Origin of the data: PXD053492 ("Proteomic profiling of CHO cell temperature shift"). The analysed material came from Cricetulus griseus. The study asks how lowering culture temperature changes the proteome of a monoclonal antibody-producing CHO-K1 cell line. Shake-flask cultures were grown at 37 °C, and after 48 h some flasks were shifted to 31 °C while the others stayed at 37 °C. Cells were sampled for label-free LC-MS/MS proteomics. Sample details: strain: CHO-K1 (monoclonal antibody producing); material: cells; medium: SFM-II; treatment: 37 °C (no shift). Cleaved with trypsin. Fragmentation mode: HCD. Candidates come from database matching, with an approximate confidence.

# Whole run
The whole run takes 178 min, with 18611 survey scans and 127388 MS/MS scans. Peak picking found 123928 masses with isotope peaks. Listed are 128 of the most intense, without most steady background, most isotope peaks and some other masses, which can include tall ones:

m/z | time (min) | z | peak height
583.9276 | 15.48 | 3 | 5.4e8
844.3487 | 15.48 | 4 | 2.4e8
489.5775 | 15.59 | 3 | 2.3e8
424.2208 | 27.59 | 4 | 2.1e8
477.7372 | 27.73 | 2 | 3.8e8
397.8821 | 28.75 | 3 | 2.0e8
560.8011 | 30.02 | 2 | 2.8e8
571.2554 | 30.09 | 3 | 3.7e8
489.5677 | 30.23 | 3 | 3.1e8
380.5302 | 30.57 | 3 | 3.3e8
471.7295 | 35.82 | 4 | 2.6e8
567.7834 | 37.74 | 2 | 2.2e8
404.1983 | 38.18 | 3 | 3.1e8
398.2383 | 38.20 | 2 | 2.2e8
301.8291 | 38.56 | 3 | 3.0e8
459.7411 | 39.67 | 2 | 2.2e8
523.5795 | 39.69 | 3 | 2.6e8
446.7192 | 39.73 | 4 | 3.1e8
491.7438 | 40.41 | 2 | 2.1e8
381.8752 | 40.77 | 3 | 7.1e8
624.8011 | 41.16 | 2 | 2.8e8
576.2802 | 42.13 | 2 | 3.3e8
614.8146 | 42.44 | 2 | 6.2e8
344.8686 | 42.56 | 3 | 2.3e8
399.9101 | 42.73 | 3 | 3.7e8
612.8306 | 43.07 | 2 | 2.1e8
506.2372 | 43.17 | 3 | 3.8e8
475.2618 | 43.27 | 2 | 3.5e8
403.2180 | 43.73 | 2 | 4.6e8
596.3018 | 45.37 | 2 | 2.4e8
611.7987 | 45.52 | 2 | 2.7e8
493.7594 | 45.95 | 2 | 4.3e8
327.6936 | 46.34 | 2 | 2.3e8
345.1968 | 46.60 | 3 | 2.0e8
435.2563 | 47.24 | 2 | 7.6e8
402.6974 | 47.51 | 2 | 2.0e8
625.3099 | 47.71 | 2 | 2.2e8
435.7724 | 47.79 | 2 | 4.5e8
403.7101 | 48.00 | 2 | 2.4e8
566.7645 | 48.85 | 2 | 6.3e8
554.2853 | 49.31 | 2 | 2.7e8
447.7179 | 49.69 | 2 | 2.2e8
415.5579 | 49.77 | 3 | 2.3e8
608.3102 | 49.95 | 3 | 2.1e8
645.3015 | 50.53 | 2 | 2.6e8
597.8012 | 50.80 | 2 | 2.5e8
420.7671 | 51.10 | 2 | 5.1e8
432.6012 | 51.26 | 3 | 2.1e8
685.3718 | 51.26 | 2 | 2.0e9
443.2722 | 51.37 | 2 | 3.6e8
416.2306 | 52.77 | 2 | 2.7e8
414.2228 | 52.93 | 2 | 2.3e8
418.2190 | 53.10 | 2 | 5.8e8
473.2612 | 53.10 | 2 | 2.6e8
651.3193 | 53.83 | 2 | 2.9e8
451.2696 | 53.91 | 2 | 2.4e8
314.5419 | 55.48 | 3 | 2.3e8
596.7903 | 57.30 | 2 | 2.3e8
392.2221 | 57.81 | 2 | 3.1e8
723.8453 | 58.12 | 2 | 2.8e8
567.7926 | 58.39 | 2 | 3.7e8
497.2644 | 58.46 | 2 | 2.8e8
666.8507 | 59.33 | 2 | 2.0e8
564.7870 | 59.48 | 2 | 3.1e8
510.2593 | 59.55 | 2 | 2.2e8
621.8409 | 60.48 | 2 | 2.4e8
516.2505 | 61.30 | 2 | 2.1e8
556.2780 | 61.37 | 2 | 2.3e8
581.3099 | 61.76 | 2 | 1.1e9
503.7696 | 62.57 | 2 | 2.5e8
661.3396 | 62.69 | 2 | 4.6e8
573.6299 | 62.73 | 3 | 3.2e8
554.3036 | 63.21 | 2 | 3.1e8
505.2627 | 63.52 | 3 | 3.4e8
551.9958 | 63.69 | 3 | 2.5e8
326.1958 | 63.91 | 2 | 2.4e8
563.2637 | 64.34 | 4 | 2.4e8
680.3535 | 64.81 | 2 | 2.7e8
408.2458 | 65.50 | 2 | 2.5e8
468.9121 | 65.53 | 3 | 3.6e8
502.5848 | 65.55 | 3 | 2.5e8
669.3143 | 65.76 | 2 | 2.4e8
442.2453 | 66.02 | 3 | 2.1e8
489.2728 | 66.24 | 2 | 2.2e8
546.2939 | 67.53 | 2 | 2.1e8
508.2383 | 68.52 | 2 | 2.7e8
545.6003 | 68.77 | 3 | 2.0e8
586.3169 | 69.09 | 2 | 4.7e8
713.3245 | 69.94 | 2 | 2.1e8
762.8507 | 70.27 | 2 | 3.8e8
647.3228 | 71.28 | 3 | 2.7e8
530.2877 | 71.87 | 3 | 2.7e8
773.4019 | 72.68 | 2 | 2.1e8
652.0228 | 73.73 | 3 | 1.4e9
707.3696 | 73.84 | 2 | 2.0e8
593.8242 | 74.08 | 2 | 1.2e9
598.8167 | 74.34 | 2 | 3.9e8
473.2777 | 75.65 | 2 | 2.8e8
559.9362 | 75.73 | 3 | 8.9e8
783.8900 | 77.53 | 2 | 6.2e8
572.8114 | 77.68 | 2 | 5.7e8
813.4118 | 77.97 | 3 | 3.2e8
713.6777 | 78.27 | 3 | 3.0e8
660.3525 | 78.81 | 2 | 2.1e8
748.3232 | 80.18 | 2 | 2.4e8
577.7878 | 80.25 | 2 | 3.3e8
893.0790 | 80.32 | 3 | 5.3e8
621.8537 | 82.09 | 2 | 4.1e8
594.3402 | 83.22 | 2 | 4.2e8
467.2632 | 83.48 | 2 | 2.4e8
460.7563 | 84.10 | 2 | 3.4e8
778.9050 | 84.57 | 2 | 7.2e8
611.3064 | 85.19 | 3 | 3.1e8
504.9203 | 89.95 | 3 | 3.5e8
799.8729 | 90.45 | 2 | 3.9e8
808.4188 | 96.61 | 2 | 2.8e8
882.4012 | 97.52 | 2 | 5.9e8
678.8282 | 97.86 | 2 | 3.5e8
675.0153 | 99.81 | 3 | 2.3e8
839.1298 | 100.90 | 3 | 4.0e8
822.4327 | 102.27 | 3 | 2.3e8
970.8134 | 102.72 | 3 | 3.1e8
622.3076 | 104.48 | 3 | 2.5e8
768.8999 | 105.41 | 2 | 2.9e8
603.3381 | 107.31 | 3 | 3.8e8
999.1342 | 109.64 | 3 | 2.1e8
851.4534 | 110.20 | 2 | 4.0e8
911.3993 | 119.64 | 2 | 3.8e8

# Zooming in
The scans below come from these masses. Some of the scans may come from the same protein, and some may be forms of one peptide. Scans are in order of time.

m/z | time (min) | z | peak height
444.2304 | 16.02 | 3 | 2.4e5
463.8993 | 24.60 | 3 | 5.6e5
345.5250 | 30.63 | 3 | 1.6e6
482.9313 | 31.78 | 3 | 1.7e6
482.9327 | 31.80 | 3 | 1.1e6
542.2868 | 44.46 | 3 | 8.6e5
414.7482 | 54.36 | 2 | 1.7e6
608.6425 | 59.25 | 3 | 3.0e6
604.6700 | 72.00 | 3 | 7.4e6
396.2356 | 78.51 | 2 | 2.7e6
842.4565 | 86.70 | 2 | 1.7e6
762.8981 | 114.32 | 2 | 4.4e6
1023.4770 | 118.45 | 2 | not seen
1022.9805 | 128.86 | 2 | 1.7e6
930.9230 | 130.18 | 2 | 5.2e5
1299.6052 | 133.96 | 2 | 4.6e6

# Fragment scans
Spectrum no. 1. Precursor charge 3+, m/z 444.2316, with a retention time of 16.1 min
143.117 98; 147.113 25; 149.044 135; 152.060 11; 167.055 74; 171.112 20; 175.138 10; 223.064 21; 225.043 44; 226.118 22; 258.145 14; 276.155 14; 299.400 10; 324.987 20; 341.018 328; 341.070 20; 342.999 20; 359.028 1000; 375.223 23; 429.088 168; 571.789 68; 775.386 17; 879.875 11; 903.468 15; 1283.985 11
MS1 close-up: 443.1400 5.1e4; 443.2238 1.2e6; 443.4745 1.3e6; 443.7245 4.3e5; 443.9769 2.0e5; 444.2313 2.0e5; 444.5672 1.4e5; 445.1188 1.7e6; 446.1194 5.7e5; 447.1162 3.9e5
Interpretation: AVEQKDDAVVEK
Probability: 90%
Source protein: Microtubule-associated protein 1A (Map1a, A0A9J7G8Z0)
Labelled peaks:
y1 147.113
y2 276.155
y3 375.223
y7 775.386
b2 171.112
y2-H2O 258.145
y10-H2O(2+) 571.789
a2 143.117

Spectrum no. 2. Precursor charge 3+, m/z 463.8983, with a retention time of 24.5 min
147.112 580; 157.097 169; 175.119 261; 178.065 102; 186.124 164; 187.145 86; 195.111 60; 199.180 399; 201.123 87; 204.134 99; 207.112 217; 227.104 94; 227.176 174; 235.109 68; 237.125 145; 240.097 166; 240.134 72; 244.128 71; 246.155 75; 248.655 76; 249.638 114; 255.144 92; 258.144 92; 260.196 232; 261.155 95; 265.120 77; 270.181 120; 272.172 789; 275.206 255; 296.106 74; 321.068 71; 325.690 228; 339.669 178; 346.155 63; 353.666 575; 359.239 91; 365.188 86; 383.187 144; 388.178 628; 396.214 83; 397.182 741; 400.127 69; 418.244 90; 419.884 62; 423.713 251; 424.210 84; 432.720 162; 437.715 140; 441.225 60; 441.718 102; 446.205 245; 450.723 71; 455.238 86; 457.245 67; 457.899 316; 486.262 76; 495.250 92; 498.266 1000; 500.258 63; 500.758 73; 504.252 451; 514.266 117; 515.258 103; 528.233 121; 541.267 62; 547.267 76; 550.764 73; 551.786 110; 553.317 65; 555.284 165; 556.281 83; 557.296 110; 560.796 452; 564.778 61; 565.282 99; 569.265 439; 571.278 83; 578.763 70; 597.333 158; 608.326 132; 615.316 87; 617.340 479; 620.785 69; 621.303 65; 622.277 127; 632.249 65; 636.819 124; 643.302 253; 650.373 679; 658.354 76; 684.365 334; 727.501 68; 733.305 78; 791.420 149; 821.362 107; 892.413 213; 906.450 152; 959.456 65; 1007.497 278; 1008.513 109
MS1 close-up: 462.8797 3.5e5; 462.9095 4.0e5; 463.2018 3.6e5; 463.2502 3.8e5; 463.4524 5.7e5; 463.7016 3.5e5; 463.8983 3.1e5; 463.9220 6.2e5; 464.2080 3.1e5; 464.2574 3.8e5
Interpretation: DRAPEHSVPEPR
Probability: 99%
Source protein: Microtubule-associated protein 1A (Map1a, A0A9J7G8Z0)
Labelled peaks:
y1 175.119
y2 272.172
y4 498.266
y4(2+) 249.638
y5 597.333
y6 684.365
b5 569.265
b6(2+) 353.666
b7(2+) 397.182
y2-NH3 255.144
y9-H2O(2+) 515.258
b7-H2O(2+) 388.178
b8-H2O(2+) 437.715
b10-H2O(2+) 550.764
a5 541.267
parent-H2O(3+) 457.899
Probable second peptide in the scan: GVLLTDGSEKDKK (3+), giving y1 147.112, b2 157.097, b3 270.181, y2 275.206, y7 791.420, y8 906.450, y9 1007.497

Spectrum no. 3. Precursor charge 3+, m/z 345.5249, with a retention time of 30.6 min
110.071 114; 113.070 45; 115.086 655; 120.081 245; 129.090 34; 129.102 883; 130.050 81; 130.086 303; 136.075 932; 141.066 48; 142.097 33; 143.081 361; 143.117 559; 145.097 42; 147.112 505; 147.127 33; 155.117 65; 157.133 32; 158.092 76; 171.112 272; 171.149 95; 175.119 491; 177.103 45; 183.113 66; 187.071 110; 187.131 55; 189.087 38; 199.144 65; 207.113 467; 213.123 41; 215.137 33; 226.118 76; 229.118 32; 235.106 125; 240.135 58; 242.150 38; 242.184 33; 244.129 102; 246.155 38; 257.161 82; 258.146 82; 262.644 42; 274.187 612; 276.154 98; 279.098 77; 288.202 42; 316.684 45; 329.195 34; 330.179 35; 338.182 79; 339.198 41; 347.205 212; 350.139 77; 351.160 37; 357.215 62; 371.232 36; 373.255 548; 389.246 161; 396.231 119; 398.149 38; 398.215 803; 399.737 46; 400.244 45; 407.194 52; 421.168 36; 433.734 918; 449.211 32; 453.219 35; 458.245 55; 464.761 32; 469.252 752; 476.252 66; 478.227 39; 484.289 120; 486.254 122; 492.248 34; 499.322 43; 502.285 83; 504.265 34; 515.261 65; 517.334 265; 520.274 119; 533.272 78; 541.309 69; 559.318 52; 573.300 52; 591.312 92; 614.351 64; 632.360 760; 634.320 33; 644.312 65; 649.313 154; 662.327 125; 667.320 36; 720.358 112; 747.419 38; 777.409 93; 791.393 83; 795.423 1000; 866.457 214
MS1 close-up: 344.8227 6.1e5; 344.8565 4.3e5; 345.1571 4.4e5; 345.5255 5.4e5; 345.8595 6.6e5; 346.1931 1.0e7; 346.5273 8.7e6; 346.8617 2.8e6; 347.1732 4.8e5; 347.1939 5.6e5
Interpretation: KFAEGEVVR
Probability: 99%
Source protein: Delta(14)-sterol reductase LBR (Lbr, G3GRA0)
Labelled peaks:
y1 175.119
y2 274.187
y3 373.255
y3(2+) 187.131
y5 559.318
b3 347.205
b4 476.252
b5 533.272
y1-NH3 158.092
y2-NH3 257.161
y4-H2O 484.289
y5-H2O 541.309
b3-H2O 329.195
b3-NH3 330.179
b4-H2O 458.245
b5-H2O 515.261
b6-H2O 644.312
imm. F 120.081
Probable second peptide in the scan: VAAYDKLEK (3+), giving y1 147.112, b2 171.112, b3 242.150, y2 276.154, y4 517.334, y5 632.360, y6 795.423, y7 866.457

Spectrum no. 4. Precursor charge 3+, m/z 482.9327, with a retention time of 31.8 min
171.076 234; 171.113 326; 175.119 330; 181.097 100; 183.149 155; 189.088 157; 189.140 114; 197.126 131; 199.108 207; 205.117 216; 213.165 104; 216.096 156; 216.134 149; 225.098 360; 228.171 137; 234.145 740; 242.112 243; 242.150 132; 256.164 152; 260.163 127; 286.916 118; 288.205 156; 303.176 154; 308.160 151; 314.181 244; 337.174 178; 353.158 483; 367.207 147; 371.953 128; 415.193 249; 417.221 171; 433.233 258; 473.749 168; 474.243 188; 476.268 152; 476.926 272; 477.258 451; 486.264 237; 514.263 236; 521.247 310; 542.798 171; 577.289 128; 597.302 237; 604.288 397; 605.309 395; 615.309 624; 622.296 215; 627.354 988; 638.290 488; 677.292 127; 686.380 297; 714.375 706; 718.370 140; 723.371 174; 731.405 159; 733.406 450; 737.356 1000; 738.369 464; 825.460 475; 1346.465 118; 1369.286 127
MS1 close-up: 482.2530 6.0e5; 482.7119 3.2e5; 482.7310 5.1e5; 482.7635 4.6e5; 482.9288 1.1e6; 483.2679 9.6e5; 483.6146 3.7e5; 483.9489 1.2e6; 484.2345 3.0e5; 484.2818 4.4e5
Interpretation: REEVTVKEIESK
Probability: 99%
Source protein: Delta(14)-sterol reductase LBR (Lbr, G3GRA0)
Labelled peaks:
y2 234.145
y4 476.268
y5 605.309
y6 733.406
y6(2+) 367.207
b3 415.193
b4 514.263
b5 615.309
b5(2+) 308.160
b6 714.375
b8(2+) 486.264
b9(2+) 542.798
y2-H2O 216.134
b5-H2O 597.302
b7-NH3 825.460
a6 686.380
parent-H2O(3+) 476.926
parent-NH3(3+) 477.258

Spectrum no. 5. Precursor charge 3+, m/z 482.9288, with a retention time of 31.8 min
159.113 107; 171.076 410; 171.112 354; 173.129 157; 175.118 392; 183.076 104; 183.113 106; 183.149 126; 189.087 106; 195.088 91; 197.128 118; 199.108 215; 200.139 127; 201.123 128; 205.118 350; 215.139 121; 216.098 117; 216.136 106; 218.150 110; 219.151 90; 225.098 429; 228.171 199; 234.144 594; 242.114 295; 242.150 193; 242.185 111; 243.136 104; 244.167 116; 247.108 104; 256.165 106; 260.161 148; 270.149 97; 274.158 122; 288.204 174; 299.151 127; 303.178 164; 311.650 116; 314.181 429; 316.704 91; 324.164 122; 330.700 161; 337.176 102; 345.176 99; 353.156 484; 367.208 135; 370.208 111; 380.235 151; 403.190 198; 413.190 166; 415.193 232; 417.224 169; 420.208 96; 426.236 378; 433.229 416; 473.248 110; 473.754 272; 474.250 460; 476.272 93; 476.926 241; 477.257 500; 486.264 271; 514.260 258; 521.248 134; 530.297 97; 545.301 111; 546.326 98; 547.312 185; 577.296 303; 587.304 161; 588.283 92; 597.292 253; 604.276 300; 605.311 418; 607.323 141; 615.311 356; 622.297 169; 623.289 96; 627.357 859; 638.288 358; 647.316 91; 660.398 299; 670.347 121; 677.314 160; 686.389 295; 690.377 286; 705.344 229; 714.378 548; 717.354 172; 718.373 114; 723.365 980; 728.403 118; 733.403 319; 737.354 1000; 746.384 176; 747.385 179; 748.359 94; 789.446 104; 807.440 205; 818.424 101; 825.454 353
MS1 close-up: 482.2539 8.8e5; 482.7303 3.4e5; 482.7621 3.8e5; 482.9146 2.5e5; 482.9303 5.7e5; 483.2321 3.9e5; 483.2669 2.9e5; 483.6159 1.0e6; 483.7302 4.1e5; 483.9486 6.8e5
Same precursor as scan 4 and at about the same time. Shared peaks include that scan's b5, b6, b8(2+), y2, y4, y5, y6 and y6(2+).
Interpretation: REEVTVKEIESK
Probability: 99%
Source protein: Delta(14)-sterol reductase LBR (Lbr, G3GRA0)
Labelled peaks:
y2 234.144
y4 476.272
y5 605.311
y6 733.403
y6(2+) 367.208
b3 415.193
b4 514.260
b5 615.311
b6 714.378
b8(2+) 486.264
b10(2+) 607.323
y2-H2O 216.136
y3-H2O 345.176
y5-H2O 587.304
y5-NH3 588.283
b5-H2O 597.292
b5-H2O(2+) 299.151
b7-NH3 825.454
parent-H2O(3+) 476.926
parent-NH3(3+) 477.257

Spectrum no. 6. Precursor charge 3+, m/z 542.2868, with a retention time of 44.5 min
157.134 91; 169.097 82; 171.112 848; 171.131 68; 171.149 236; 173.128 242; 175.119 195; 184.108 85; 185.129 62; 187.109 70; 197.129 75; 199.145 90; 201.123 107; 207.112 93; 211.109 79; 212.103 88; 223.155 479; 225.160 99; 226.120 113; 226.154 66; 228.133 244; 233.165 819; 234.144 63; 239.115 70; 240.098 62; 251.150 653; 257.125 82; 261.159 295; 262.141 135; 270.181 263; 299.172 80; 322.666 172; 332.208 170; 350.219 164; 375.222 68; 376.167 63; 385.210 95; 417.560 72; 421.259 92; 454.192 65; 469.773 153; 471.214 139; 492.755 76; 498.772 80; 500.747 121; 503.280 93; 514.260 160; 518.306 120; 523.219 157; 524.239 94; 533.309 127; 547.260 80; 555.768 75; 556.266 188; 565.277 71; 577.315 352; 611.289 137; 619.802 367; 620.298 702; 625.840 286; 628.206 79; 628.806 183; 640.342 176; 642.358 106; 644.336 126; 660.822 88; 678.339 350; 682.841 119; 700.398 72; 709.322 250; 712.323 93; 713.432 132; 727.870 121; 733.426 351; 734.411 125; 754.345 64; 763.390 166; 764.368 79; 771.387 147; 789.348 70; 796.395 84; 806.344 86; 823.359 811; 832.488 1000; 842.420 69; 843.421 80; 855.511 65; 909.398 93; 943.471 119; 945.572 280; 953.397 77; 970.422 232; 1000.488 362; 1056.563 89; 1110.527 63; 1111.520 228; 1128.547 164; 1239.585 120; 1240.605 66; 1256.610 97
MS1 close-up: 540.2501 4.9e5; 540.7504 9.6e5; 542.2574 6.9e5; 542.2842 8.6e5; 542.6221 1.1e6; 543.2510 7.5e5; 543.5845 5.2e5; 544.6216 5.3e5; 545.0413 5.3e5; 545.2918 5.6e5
Interpretation: VAVVQQGTAMHQIDK
Probability: 99%
Source protein: Microtubule-associated protein 1A (Map1a, A0A9J7G8Z0)
Labelled peaks:
y2 262.141
y3 375.222
y4 503.280
y5 640.342
y6 771.387
y7 842.420
y8 943.471
y9 1000.488
y9(2+) 500.747
y10 1128.547
y11 1256.610
y11(2+) 628.806
y12(2+) 678.339
y13(2+) 727.870
y14(2+) 763.390
b2 171.112
b3 270.181
y6-NH3 754.345
y10-H2O 1110.527
y10-NH3 1111.520
y10-H2O(2+) 555.768
y10-NH3(2+) 556.266
y11-NH3 1239.585
y11-H2O(2+) 619.802
y11-NH3(2+) 620.298

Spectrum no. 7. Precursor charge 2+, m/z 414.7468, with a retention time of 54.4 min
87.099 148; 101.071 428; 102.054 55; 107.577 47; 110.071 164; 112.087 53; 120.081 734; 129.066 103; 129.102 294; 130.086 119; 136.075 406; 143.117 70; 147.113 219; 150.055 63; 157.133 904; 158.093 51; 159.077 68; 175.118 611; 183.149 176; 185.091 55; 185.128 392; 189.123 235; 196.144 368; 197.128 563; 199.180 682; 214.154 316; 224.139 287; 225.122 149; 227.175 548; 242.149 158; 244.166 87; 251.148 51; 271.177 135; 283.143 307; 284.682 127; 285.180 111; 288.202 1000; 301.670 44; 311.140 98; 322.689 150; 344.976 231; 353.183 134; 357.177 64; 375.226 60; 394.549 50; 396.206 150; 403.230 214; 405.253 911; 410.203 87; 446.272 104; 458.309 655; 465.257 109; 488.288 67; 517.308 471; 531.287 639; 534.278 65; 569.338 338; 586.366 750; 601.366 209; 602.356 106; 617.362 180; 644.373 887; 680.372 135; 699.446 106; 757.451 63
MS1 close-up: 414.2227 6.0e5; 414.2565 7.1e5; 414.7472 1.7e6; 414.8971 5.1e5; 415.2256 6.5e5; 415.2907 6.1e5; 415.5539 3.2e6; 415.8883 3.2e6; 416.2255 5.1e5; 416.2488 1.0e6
Interpretation: ALIQDIR
Probability: 90%
Source protein: BCL2/adenovirus E1B interacting protein 1 (Bnip1, G3H9Q4)
Labelled peaks:
y1 175.118
y2 288.202
y3 403.230
y4 531.287
y5 644.373
y5(2+) 322.689
y6 757.451
b2 185.128
y1-NH3 158.093
y2-NH3 271.177
a2 157.133
internal-IQD 357.177
imm. Q 101.071
imm. R-NH3 112.087

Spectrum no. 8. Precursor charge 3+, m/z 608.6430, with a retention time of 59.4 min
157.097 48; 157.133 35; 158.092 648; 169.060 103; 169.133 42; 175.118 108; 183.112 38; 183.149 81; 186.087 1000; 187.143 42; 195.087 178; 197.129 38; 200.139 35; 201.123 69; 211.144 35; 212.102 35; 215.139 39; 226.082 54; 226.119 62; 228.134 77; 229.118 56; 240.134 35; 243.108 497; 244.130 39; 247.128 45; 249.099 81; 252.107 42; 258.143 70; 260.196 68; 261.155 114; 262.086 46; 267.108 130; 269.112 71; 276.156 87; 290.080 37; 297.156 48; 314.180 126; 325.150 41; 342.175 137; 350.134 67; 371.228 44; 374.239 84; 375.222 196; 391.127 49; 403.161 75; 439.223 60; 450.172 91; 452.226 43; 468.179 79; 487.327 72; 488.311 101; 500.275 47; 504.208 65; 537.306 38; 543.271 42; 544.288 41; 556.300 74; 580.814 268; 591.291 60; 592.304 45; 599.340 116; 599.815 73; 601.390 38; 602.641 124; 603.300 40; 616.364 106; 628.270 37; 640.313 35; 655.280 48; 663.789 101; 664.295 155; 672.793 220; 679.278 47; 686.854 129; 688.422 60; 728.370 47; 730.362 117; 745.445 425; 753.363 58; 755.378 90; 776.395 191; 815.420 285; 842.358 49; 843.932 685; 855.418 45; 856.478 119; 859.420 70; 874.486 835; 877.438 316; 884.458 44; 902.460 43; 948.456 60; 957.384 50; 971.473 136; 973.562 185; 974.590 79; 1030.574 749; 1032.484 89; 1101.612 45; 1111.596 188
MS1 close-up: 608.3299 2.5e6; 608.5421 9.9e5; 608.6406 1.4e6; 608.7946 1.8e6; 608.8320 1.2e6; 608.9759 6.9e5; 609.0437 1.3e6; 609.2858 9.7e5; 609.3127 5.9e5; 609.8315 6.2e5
Interpretation: HGGLSPDLQSMEQIRR
Probability: 85%
Other possibilities: other (15%)
Source protein: Serine/threonine-protein phosphatase (Ppp1ca, A0A8C2LGY1)
Labelled peaks:
y1 175.118
y9(2+) 580.814
y11(2+) 686.854
y12(2+) 730.362
y14(2+) 815.420
y15(2+) 843.932
b2 195.087
b3 252.107
b5 452.226
b7 664.295
y1-NH3 158.092
y7-NH3 902.460
parent-H2O(3+) 602.641
internal-GGL 228.134
internal-GLS-H2O 240.134
internal-GLS 258.143

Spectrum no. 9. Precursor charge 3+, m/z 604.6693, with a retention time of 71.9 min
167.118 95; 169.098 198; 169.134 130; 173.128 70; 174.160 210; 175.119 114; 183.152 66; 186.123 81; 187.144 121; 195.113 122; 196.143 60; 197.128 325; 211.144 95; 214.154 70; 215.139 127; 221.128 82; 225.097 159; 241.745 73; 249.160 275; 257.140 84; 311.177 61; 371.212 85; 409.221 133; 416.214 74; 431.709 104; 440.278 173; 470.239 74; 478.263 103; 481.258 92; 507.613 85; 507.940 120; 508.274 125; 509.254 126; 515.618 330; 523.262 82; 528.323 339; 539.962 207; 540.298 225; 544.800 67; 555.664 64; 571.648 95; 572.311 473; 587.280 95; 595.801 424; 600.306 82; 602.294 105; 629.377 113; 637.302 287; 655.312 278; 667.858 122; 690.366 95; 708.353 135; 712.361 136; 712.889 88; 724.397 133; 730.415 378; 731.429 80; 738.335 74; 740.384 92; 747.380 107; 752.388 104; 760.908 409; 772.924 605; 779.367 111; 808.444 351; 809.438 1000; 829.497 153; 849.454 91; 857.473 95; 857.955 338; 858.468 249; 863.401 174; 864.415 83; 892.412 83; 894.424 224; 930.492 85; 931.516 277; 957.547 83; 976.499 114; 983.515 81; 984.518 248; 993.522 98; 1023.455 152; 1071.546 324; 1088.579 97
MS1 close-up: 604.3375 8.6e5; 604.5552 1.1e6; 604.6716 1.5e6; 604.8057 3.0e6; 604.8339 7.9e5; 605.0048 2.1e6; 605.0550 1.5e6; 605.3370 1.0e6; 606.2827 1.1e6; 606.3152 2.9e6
Interpretation: VPAPLETFQVTTPQRK
Probability: 99%
Source protein: Delta(14)-sterol reductase LBR (Lbr, G3GRA0)
Labelled peaks:
y4 528.323
y5 629.377
y6 730.415
y7 829.497
y8 957.547
y11(2+) 667.858
y12(2+) 724.397
y13(2+) 772.924
y13(3+) 515.618
y14(2+) 808.444
y15(3+) 571.648
b2 197.128
b9 983.515
a2 169.134

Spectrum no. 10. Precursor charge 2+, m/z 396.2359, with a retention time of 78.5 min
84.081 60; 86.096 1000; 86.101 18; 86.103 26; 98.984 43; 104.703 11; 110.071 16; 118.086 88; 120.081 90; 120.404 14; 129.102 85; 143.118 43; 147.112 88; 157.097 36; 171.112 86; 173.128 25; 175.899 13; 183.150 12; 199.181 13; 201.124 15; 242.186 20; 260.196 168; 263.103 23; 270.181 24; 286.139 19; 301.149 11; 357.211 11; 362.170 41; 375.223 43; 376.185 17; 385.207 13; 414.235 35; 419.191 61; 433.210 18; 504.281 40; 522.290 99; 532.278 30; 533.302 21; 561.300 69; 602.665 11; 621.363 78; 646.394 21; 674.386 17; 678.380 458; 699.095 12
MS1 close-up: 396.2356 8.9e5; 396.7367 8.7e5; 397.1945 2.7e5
Interpretation: IGVFDLK
Probability: 99%
Source protein: Delta(14)-sterol reductase LBR (Lbr, G3GRA0)
Labelled peaks:
y1 147.112
y2 260.196
y3 375.223
y4 522.290
y5 621.363
y6 678.380
b2 171.112
b3 270.181
b5 532.278
y1-H2O 129.102
y3-H2O 357.211
y4-H2O 504.281
a2 143.118
a3 242.186
internal-GV 157.097
internal-FD 263.103
internal-VFD 362.170
internal-FDL 376.185
internal-GVFD 419.191
imm. K-NH3 84.081
imm. L/I 86.096
imm. F 120.081

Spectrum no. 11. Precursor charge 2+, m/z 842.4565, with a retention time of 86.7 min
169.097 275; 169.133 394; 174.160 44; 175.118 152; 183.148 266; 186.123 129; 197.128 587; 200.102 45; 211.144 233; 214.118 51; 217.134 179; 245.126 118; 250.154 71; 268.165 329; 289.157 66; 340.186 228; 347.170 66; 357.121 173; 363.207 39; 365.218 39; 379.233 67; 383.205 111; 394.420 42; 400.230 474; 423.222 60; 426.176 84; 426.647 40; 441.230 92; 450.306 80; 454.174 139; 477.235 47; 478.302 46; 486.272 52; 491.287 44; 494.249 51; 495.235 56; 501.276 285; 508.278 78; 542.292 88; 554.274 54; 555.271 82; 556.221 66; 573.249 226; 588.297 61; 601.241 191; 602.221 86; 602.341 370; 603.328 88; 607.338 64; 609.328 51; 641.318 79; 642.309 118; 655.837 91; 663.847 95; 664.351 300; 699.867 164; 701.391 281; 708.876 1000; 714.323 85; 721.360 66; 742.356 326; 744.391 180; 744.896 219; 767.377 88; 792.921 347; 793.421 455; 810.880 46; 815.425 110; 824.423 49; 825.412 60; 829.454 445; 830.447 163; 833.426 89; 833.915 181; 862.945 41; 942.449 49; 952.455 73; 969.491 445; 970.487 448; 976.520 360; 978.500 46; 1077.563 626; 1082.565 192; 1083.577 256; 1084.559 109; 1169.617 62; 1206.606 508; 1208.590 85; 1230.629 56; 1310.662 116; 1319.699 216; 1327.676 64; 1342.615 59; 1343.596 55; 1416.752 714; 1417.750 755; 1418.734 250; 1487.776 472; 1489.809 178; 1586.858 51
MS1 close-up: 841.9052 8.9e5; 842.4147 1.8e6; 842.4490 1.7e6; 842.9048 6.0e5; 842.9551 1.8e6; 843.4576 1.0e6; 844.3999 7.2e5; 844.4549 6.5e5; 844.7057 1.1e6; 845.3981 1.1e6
Compared with scan 9, this peptide measures about 128.09 Da lighter. The peaks in common include scan 9's b2. Shifted by that mass, divided by the ion's charge: scan 9's y4 to 400.230 (y3 here), y8 to 829.454 (y7 here), y13(2+) to 708.876 (y12(2+) here), y14(2+) to 744.391 (y13(2+) here).
Interpretation: VPAPLETFQVTTPQR
Probability: 99%
Source protein: Delta(14)-sterol reductase LBR (Lbr, G3GRA0)
Labelled peaks:
y1 175.118
y3 400.230
y4 501.276
y6 701.391
y7 829.454
y8 976.520
y9 1077.563
y10 1206.606
y11 1319.699
y12 1416.752
y12(2+) 708.876
y13 1487.776
y13(2+) 744.391
y14(2+) 792.921
b2 197.128
b3 268.165
b4 365.218
b5 478.302
b6 607.338
y3-NH3 383.205
y12-H2O(2+) 699.867
b3-H2O 250.154
a2 169.133
a5 450.306
internal-PA 169.097
internal-PL-CO 183.148
internal-PL 211.144
internal-PLE 340.186
internal-PAPL 379.233
internal-PLET 441.230
internal-PAPLE 508.278
internal-PLETF 588.297
y13(2+) M+1 744.896
y14(2+) M+1 793.421
y12 M+1 1417.750

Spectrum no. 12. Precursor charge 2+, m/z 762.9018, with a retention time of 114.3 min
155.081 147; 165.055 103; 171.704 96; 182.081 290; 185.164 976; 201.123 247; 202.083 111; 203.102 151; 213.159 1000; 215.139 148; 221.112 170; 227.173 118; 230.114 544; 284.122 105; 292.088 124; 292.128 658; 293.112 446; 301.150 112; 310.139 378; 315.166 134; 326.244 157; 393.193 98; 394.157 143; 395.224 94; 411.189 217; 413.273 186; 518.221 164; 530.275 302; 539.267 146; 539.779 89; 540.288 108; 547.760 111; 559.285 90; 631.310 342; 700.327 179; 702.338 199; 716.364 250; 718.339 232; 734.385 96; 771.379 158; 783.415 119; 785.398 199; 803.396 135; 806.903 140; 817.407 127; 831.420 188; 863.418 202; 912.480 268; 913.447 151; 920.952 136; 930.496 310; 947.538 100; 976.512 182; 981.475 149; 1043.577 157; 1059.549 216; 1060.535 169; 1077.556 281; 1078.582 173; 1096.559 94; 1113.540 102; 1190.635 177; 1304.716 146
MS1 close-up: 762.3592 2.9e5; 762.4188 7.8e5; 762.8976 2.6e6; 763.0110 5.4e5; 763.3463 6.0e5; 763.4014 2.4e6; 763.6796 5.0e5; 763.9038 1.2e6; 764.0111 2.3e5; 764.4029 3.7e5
Interpretation: VILSPEGSFIATQY
Probability: 99%
Source protein: Delta(14)-sterol reductase LBR (Lbr, G3GRA0)
Labelled peaks:
y1 182.081
y2 310.139
y3 411.189
b2 213.159
b3 326.244
b4 413.273
b8 783.415
b9 930.496
b10 1043.577
y2-H2O 292.128
y2-NH3 293.112
y3-NH3 394.157
b9-H2O 912.480
a2 185.164
internal-PEG 284.122
internal-ATQ 301.150
internal-PEGSF 518.221
internal-PEGSFI 631.310

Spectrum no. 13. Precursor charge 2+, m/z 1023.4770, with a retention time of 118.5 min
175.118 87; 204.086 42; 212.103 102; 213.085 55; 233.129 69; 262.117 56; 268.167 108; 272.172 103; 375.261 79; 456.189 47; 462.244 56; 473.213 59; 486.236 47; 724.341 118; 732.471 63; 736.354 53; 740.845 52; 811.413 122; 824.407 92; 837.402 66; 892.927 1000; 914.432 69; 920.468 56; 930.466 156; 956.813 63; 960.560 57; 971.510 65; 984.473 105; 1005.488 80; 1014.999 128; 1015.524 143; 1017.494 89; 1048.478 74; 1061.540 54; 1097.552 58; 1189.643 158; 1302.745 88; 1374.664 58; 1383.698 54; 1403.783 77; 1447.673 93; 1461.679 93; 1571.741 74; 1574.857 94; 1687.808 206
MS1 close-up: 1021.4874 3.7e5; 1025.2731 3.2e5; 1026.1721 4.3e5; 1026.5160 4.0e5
Interpretation: GGFPPESNYLFLGDYVDR
Probability: 90%
Source protein: Serine/threonine-protein phosphatase (Ppp1ca, A0A8C2LGY1)
Labelled peaks:
y1 175.118
y7 837.402
y8 984.473
y9 1097.552
y11 1374.664
y12 1461.679
y14 1687.808
y15(2+) 892.927
b3 262.117

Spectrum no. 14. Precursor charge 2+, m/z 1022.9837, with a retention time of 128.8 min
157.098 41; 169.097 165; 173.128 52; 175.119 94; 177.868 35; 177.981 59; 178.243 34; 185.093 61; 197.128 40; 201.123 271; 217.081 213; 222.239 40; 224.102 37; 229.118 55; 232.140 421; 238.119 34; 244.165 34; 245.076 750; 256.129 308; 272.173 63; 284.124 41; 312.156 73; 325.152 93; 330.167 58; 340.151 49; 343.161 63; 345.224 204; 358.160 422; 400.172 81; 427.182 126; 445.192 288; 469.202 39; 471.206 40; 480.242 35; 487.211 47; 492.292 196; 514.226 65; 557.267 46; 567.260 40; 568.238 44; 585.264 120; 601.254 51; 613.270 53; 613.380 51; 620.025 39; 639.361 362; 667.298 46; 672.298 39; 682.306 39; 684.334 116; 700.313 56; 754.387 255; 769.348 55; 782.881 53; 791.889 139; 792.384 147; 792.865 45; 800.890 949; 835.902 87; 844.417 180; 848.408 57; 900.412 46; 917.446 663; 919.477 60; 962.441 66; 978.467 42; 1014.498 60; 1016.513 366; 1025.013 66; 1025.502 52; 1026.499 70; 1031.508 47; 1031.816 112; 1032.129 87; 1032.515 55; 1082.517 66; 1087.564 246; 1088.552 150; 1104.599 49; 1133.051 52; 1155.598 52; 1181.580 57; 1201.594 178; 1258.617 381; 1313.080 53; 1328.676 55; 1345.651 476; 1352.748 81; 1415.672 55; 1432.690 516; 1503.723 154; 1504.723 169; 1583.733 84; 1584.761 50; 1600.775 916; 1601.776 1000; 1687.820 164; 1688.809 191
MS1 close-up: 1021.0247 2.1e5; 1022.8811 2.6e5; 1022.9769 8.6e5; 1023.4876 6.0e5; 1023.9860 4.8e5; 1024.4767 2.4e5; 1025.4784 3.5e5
Interpretation: DELSPASSGNAVYDFFIGR
Probability: 99%
Source protein: Delta(14)-sterol reductase LBR (Lbr, G3GRA0)
Labelled peaks:
y1 175.119
y2 232.140
y3 345.224
y4 492.292
y5 639.361
y6 754.387
y7 917.446
y8 1016.513
y9 1087.564
y10 1201.594
y11 1258.617
y12 1345.651
y13 1432.690
y14 1503.723
y15 1600.775
y15(2+) 800.890
y16 1687.820
b2 245.076
b3 358.160
b4 445.192
b7 700.313
y15-NH3 1583.733
y15-H2O(2+) 791.889
y15-NH3(2+) 792.384
b3-H2O 340.151
b4-H2O 427.182
b7-H2O 682.306
a2 217.081
a3 330.167
internal-SP-CO 157.098
internal-PA 169.097
internal-LS-CO 173.128
internal-SP 185.093
internal-LS 201.123
internal-SPA-H2O 238.119
internal-SPA 256.129
internal-SPAS 343.161
internal-PASSGN 514.226
y14 M+1 1504.723
y15 M+1 1601.776

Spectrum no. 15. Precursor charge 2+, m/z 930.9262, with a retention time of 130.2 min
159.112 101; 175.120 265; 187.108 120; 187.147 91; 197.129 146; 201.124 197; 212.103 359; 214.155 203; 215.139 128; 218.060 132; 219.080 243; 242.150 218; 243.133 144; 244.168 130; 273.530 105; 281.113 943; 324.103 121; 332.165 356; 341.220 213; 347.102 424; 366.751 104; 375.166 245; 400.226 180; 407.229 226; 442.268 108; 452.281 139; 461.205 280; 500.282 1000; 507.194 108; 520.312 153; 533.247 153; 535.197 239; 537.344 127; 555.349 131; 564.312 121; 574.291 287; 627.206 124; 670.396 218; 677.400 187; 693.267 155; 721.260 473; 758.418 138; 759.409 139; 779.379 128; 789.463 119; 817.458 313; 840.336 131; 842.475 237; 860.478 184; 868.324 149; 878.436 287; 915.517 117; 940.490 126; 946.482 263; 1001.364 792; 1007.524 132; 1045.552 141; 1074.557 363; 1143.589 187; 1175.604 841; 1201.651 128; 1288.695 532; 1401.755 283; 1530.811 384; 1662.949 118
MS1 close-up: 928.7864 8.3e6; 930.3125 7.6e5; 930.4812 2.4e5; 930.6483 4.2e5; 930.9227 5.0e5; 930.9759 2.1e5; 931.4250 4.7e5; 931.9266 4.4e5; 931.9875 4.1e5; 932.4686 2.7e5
Interpretation: QLVTLFSAPNYC(+57.02)GEFD
Probability: 98%
Source protein: Serine/threonine-protein phosphatase (Ppp1ca, A0A8C2LGY1)
Labelled peaks:
y2 281.113
y5 627.206
y8 1001.364
b2 242.150
b3 341.220
b4 442.268
b5 555.349
b7 789.463
b8 860.478
b5-H2O 537.344
b8-H2O 842.475
a2 214.155
internal-C(+57.02)GE 347.102
internal-PNY 375.166
internal-PNYC(+57.02) 535.197
internal-PNYC(+57.02)GE 721.260

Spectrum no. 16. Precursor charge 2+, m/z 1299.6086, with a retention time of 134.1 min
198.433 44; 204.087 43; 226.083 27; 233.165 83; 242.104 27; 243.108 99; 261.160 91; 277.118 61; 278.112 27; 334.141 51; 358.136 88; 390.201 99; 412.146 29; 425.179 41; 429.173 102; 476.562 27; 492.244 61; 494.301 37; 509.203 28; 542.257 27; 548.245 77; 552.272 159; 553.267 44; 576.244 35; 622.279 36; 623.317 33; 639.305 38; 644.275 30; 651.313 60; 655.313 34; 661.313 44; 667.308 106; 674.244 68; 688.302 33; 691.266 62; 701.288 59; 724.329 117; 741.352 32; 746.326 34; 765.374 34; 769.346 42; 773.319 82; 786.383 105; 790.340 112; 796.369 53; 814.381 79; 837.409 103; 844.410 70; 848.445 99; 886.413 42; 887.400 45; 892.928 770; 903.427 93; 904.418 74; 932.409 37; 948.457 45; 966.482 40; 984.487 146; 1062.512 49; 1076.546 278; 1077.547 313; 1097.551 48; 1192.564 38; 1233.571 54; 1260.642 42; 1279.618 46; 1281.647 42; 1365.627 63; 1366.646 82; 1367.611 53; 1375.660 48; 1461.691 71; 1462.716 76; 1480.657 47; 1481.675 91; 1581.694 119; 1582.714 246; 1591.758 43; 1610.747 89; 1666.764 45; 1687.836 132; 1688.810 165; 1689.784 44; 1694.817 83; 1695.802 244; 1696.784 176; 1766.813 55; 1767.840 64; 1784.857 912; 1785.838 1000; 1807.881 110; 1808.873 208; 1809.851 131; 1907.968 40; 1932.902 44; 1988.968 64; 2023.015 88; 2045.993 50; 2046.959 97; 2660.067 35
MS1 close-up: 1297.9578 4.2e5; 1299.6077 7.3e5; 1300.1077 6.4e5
Against scan 13, this peptide measures about 552.26 Da heavier. Recurring here: scan 13's y7, y8, y9, y12 and y15(2+). Moved by the same mass: that scan's b3 to 814.381 (b7 here).
Interpretation: LFEYGGFPPESNYLFLGDYVDR
Probability: 99%
Source protein: Serine/threonine-protein phosphatase (Ppp1ca, A0A8C2LGY1)
Labelled peaks:
y4 552.272
y6 724.329
y7 837.409
y8 984.487
y9 1097.551
y10 1260.642
y12 1461.691
y14(2+) 844.410
y15 1784.857
y15(2+) 892.928
y16(2+) 966.482
y17 1988.968
y18 2045.993
b2 261.160
b3 390.201
b4 553.267
b6 667.308
b7 814.381
b18 2046.959
y15-H2O 1766.813
y15-NH3 1767.840
b7-H2O 796.369
a2 233.165
a7 786.383
internal-YGG 278.112
Probable second peptide in the scan: NQDAFDVIITDSSDPMGPAESLFK (2+), giving b2 243.108, b3 358.136, b4 429.173, y4 494.301, b5 576.244, b6 691.266, b7 790.340, b8 903.427, y10 1076.546, y17 1807.881

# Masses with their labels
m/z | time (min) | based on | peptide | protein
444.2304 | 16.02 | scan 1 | AVEQKDDAVVEK | Map1a
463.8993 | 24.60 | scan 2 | DRAPEHSVPEPR | Map1a
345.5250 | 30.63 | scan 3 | KFAEGEVVR | Lbr
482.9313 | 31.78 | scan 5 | REEVTVKEIESK | Lbr
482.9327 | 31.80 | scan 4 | REEVTVKEIESK | Lbr
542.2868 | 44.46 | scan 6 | VAVVQQGTAMHQIDK | Map1a
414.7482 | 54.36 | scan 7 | ALIQDIR | Bnip1
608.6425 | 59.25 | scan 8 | HGGLSPDLQSMEQIRR | Ppp1ca
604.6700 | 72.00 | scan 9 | VPAPLETFQVTTPQRK | Lbr
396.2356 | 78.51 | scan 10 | IGVFDLK | Lbr
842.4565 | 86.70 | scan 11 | VPAPLETFQVTTPQR | Lbr
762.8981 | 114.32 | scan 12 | VILSPEGSFIATQY | Lbr
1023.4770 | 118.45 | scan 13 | GGFPPESNYLFLGDYVDR | Ppp1ca
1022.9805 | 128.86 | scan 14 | DELSPASSGNAVYDFFIGR | Lbr
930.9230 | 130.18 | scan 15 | QLVTLFSAPNYC(+57.02)GEFD | Ppp1ca
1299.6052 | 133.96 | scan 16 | LFEYGGFPPESNYLFLGDYVDR | Ppp1ca

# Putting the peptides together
- Scans 1, 2 and 6: 3 peptides of Microtubule-associated protein 1A (Map1a, A0A9J7G8Z0). These scans cover residues 1596-1610, 1717-1728 and 1820-1831 of its 3015 residues.
- Scans 3, 4, 5, 9, 10, 11, 12 and 14: 7 peptides of Delta(14)-sterol reductase LBR (Lbr, G3GRA0). These scans cover residues 5-13, 156-169, 175-186, 194-209, 358-376 and 382-388 of its 619 residues.
- Scans 8, 13, 15 and 16: 4 peptides of Serine/threonine-protein phosphatase (Ppp1ca, A0A8C2LGY1). These scans cover residues 75-96, 173-188 and 262-277 of its 330 residues.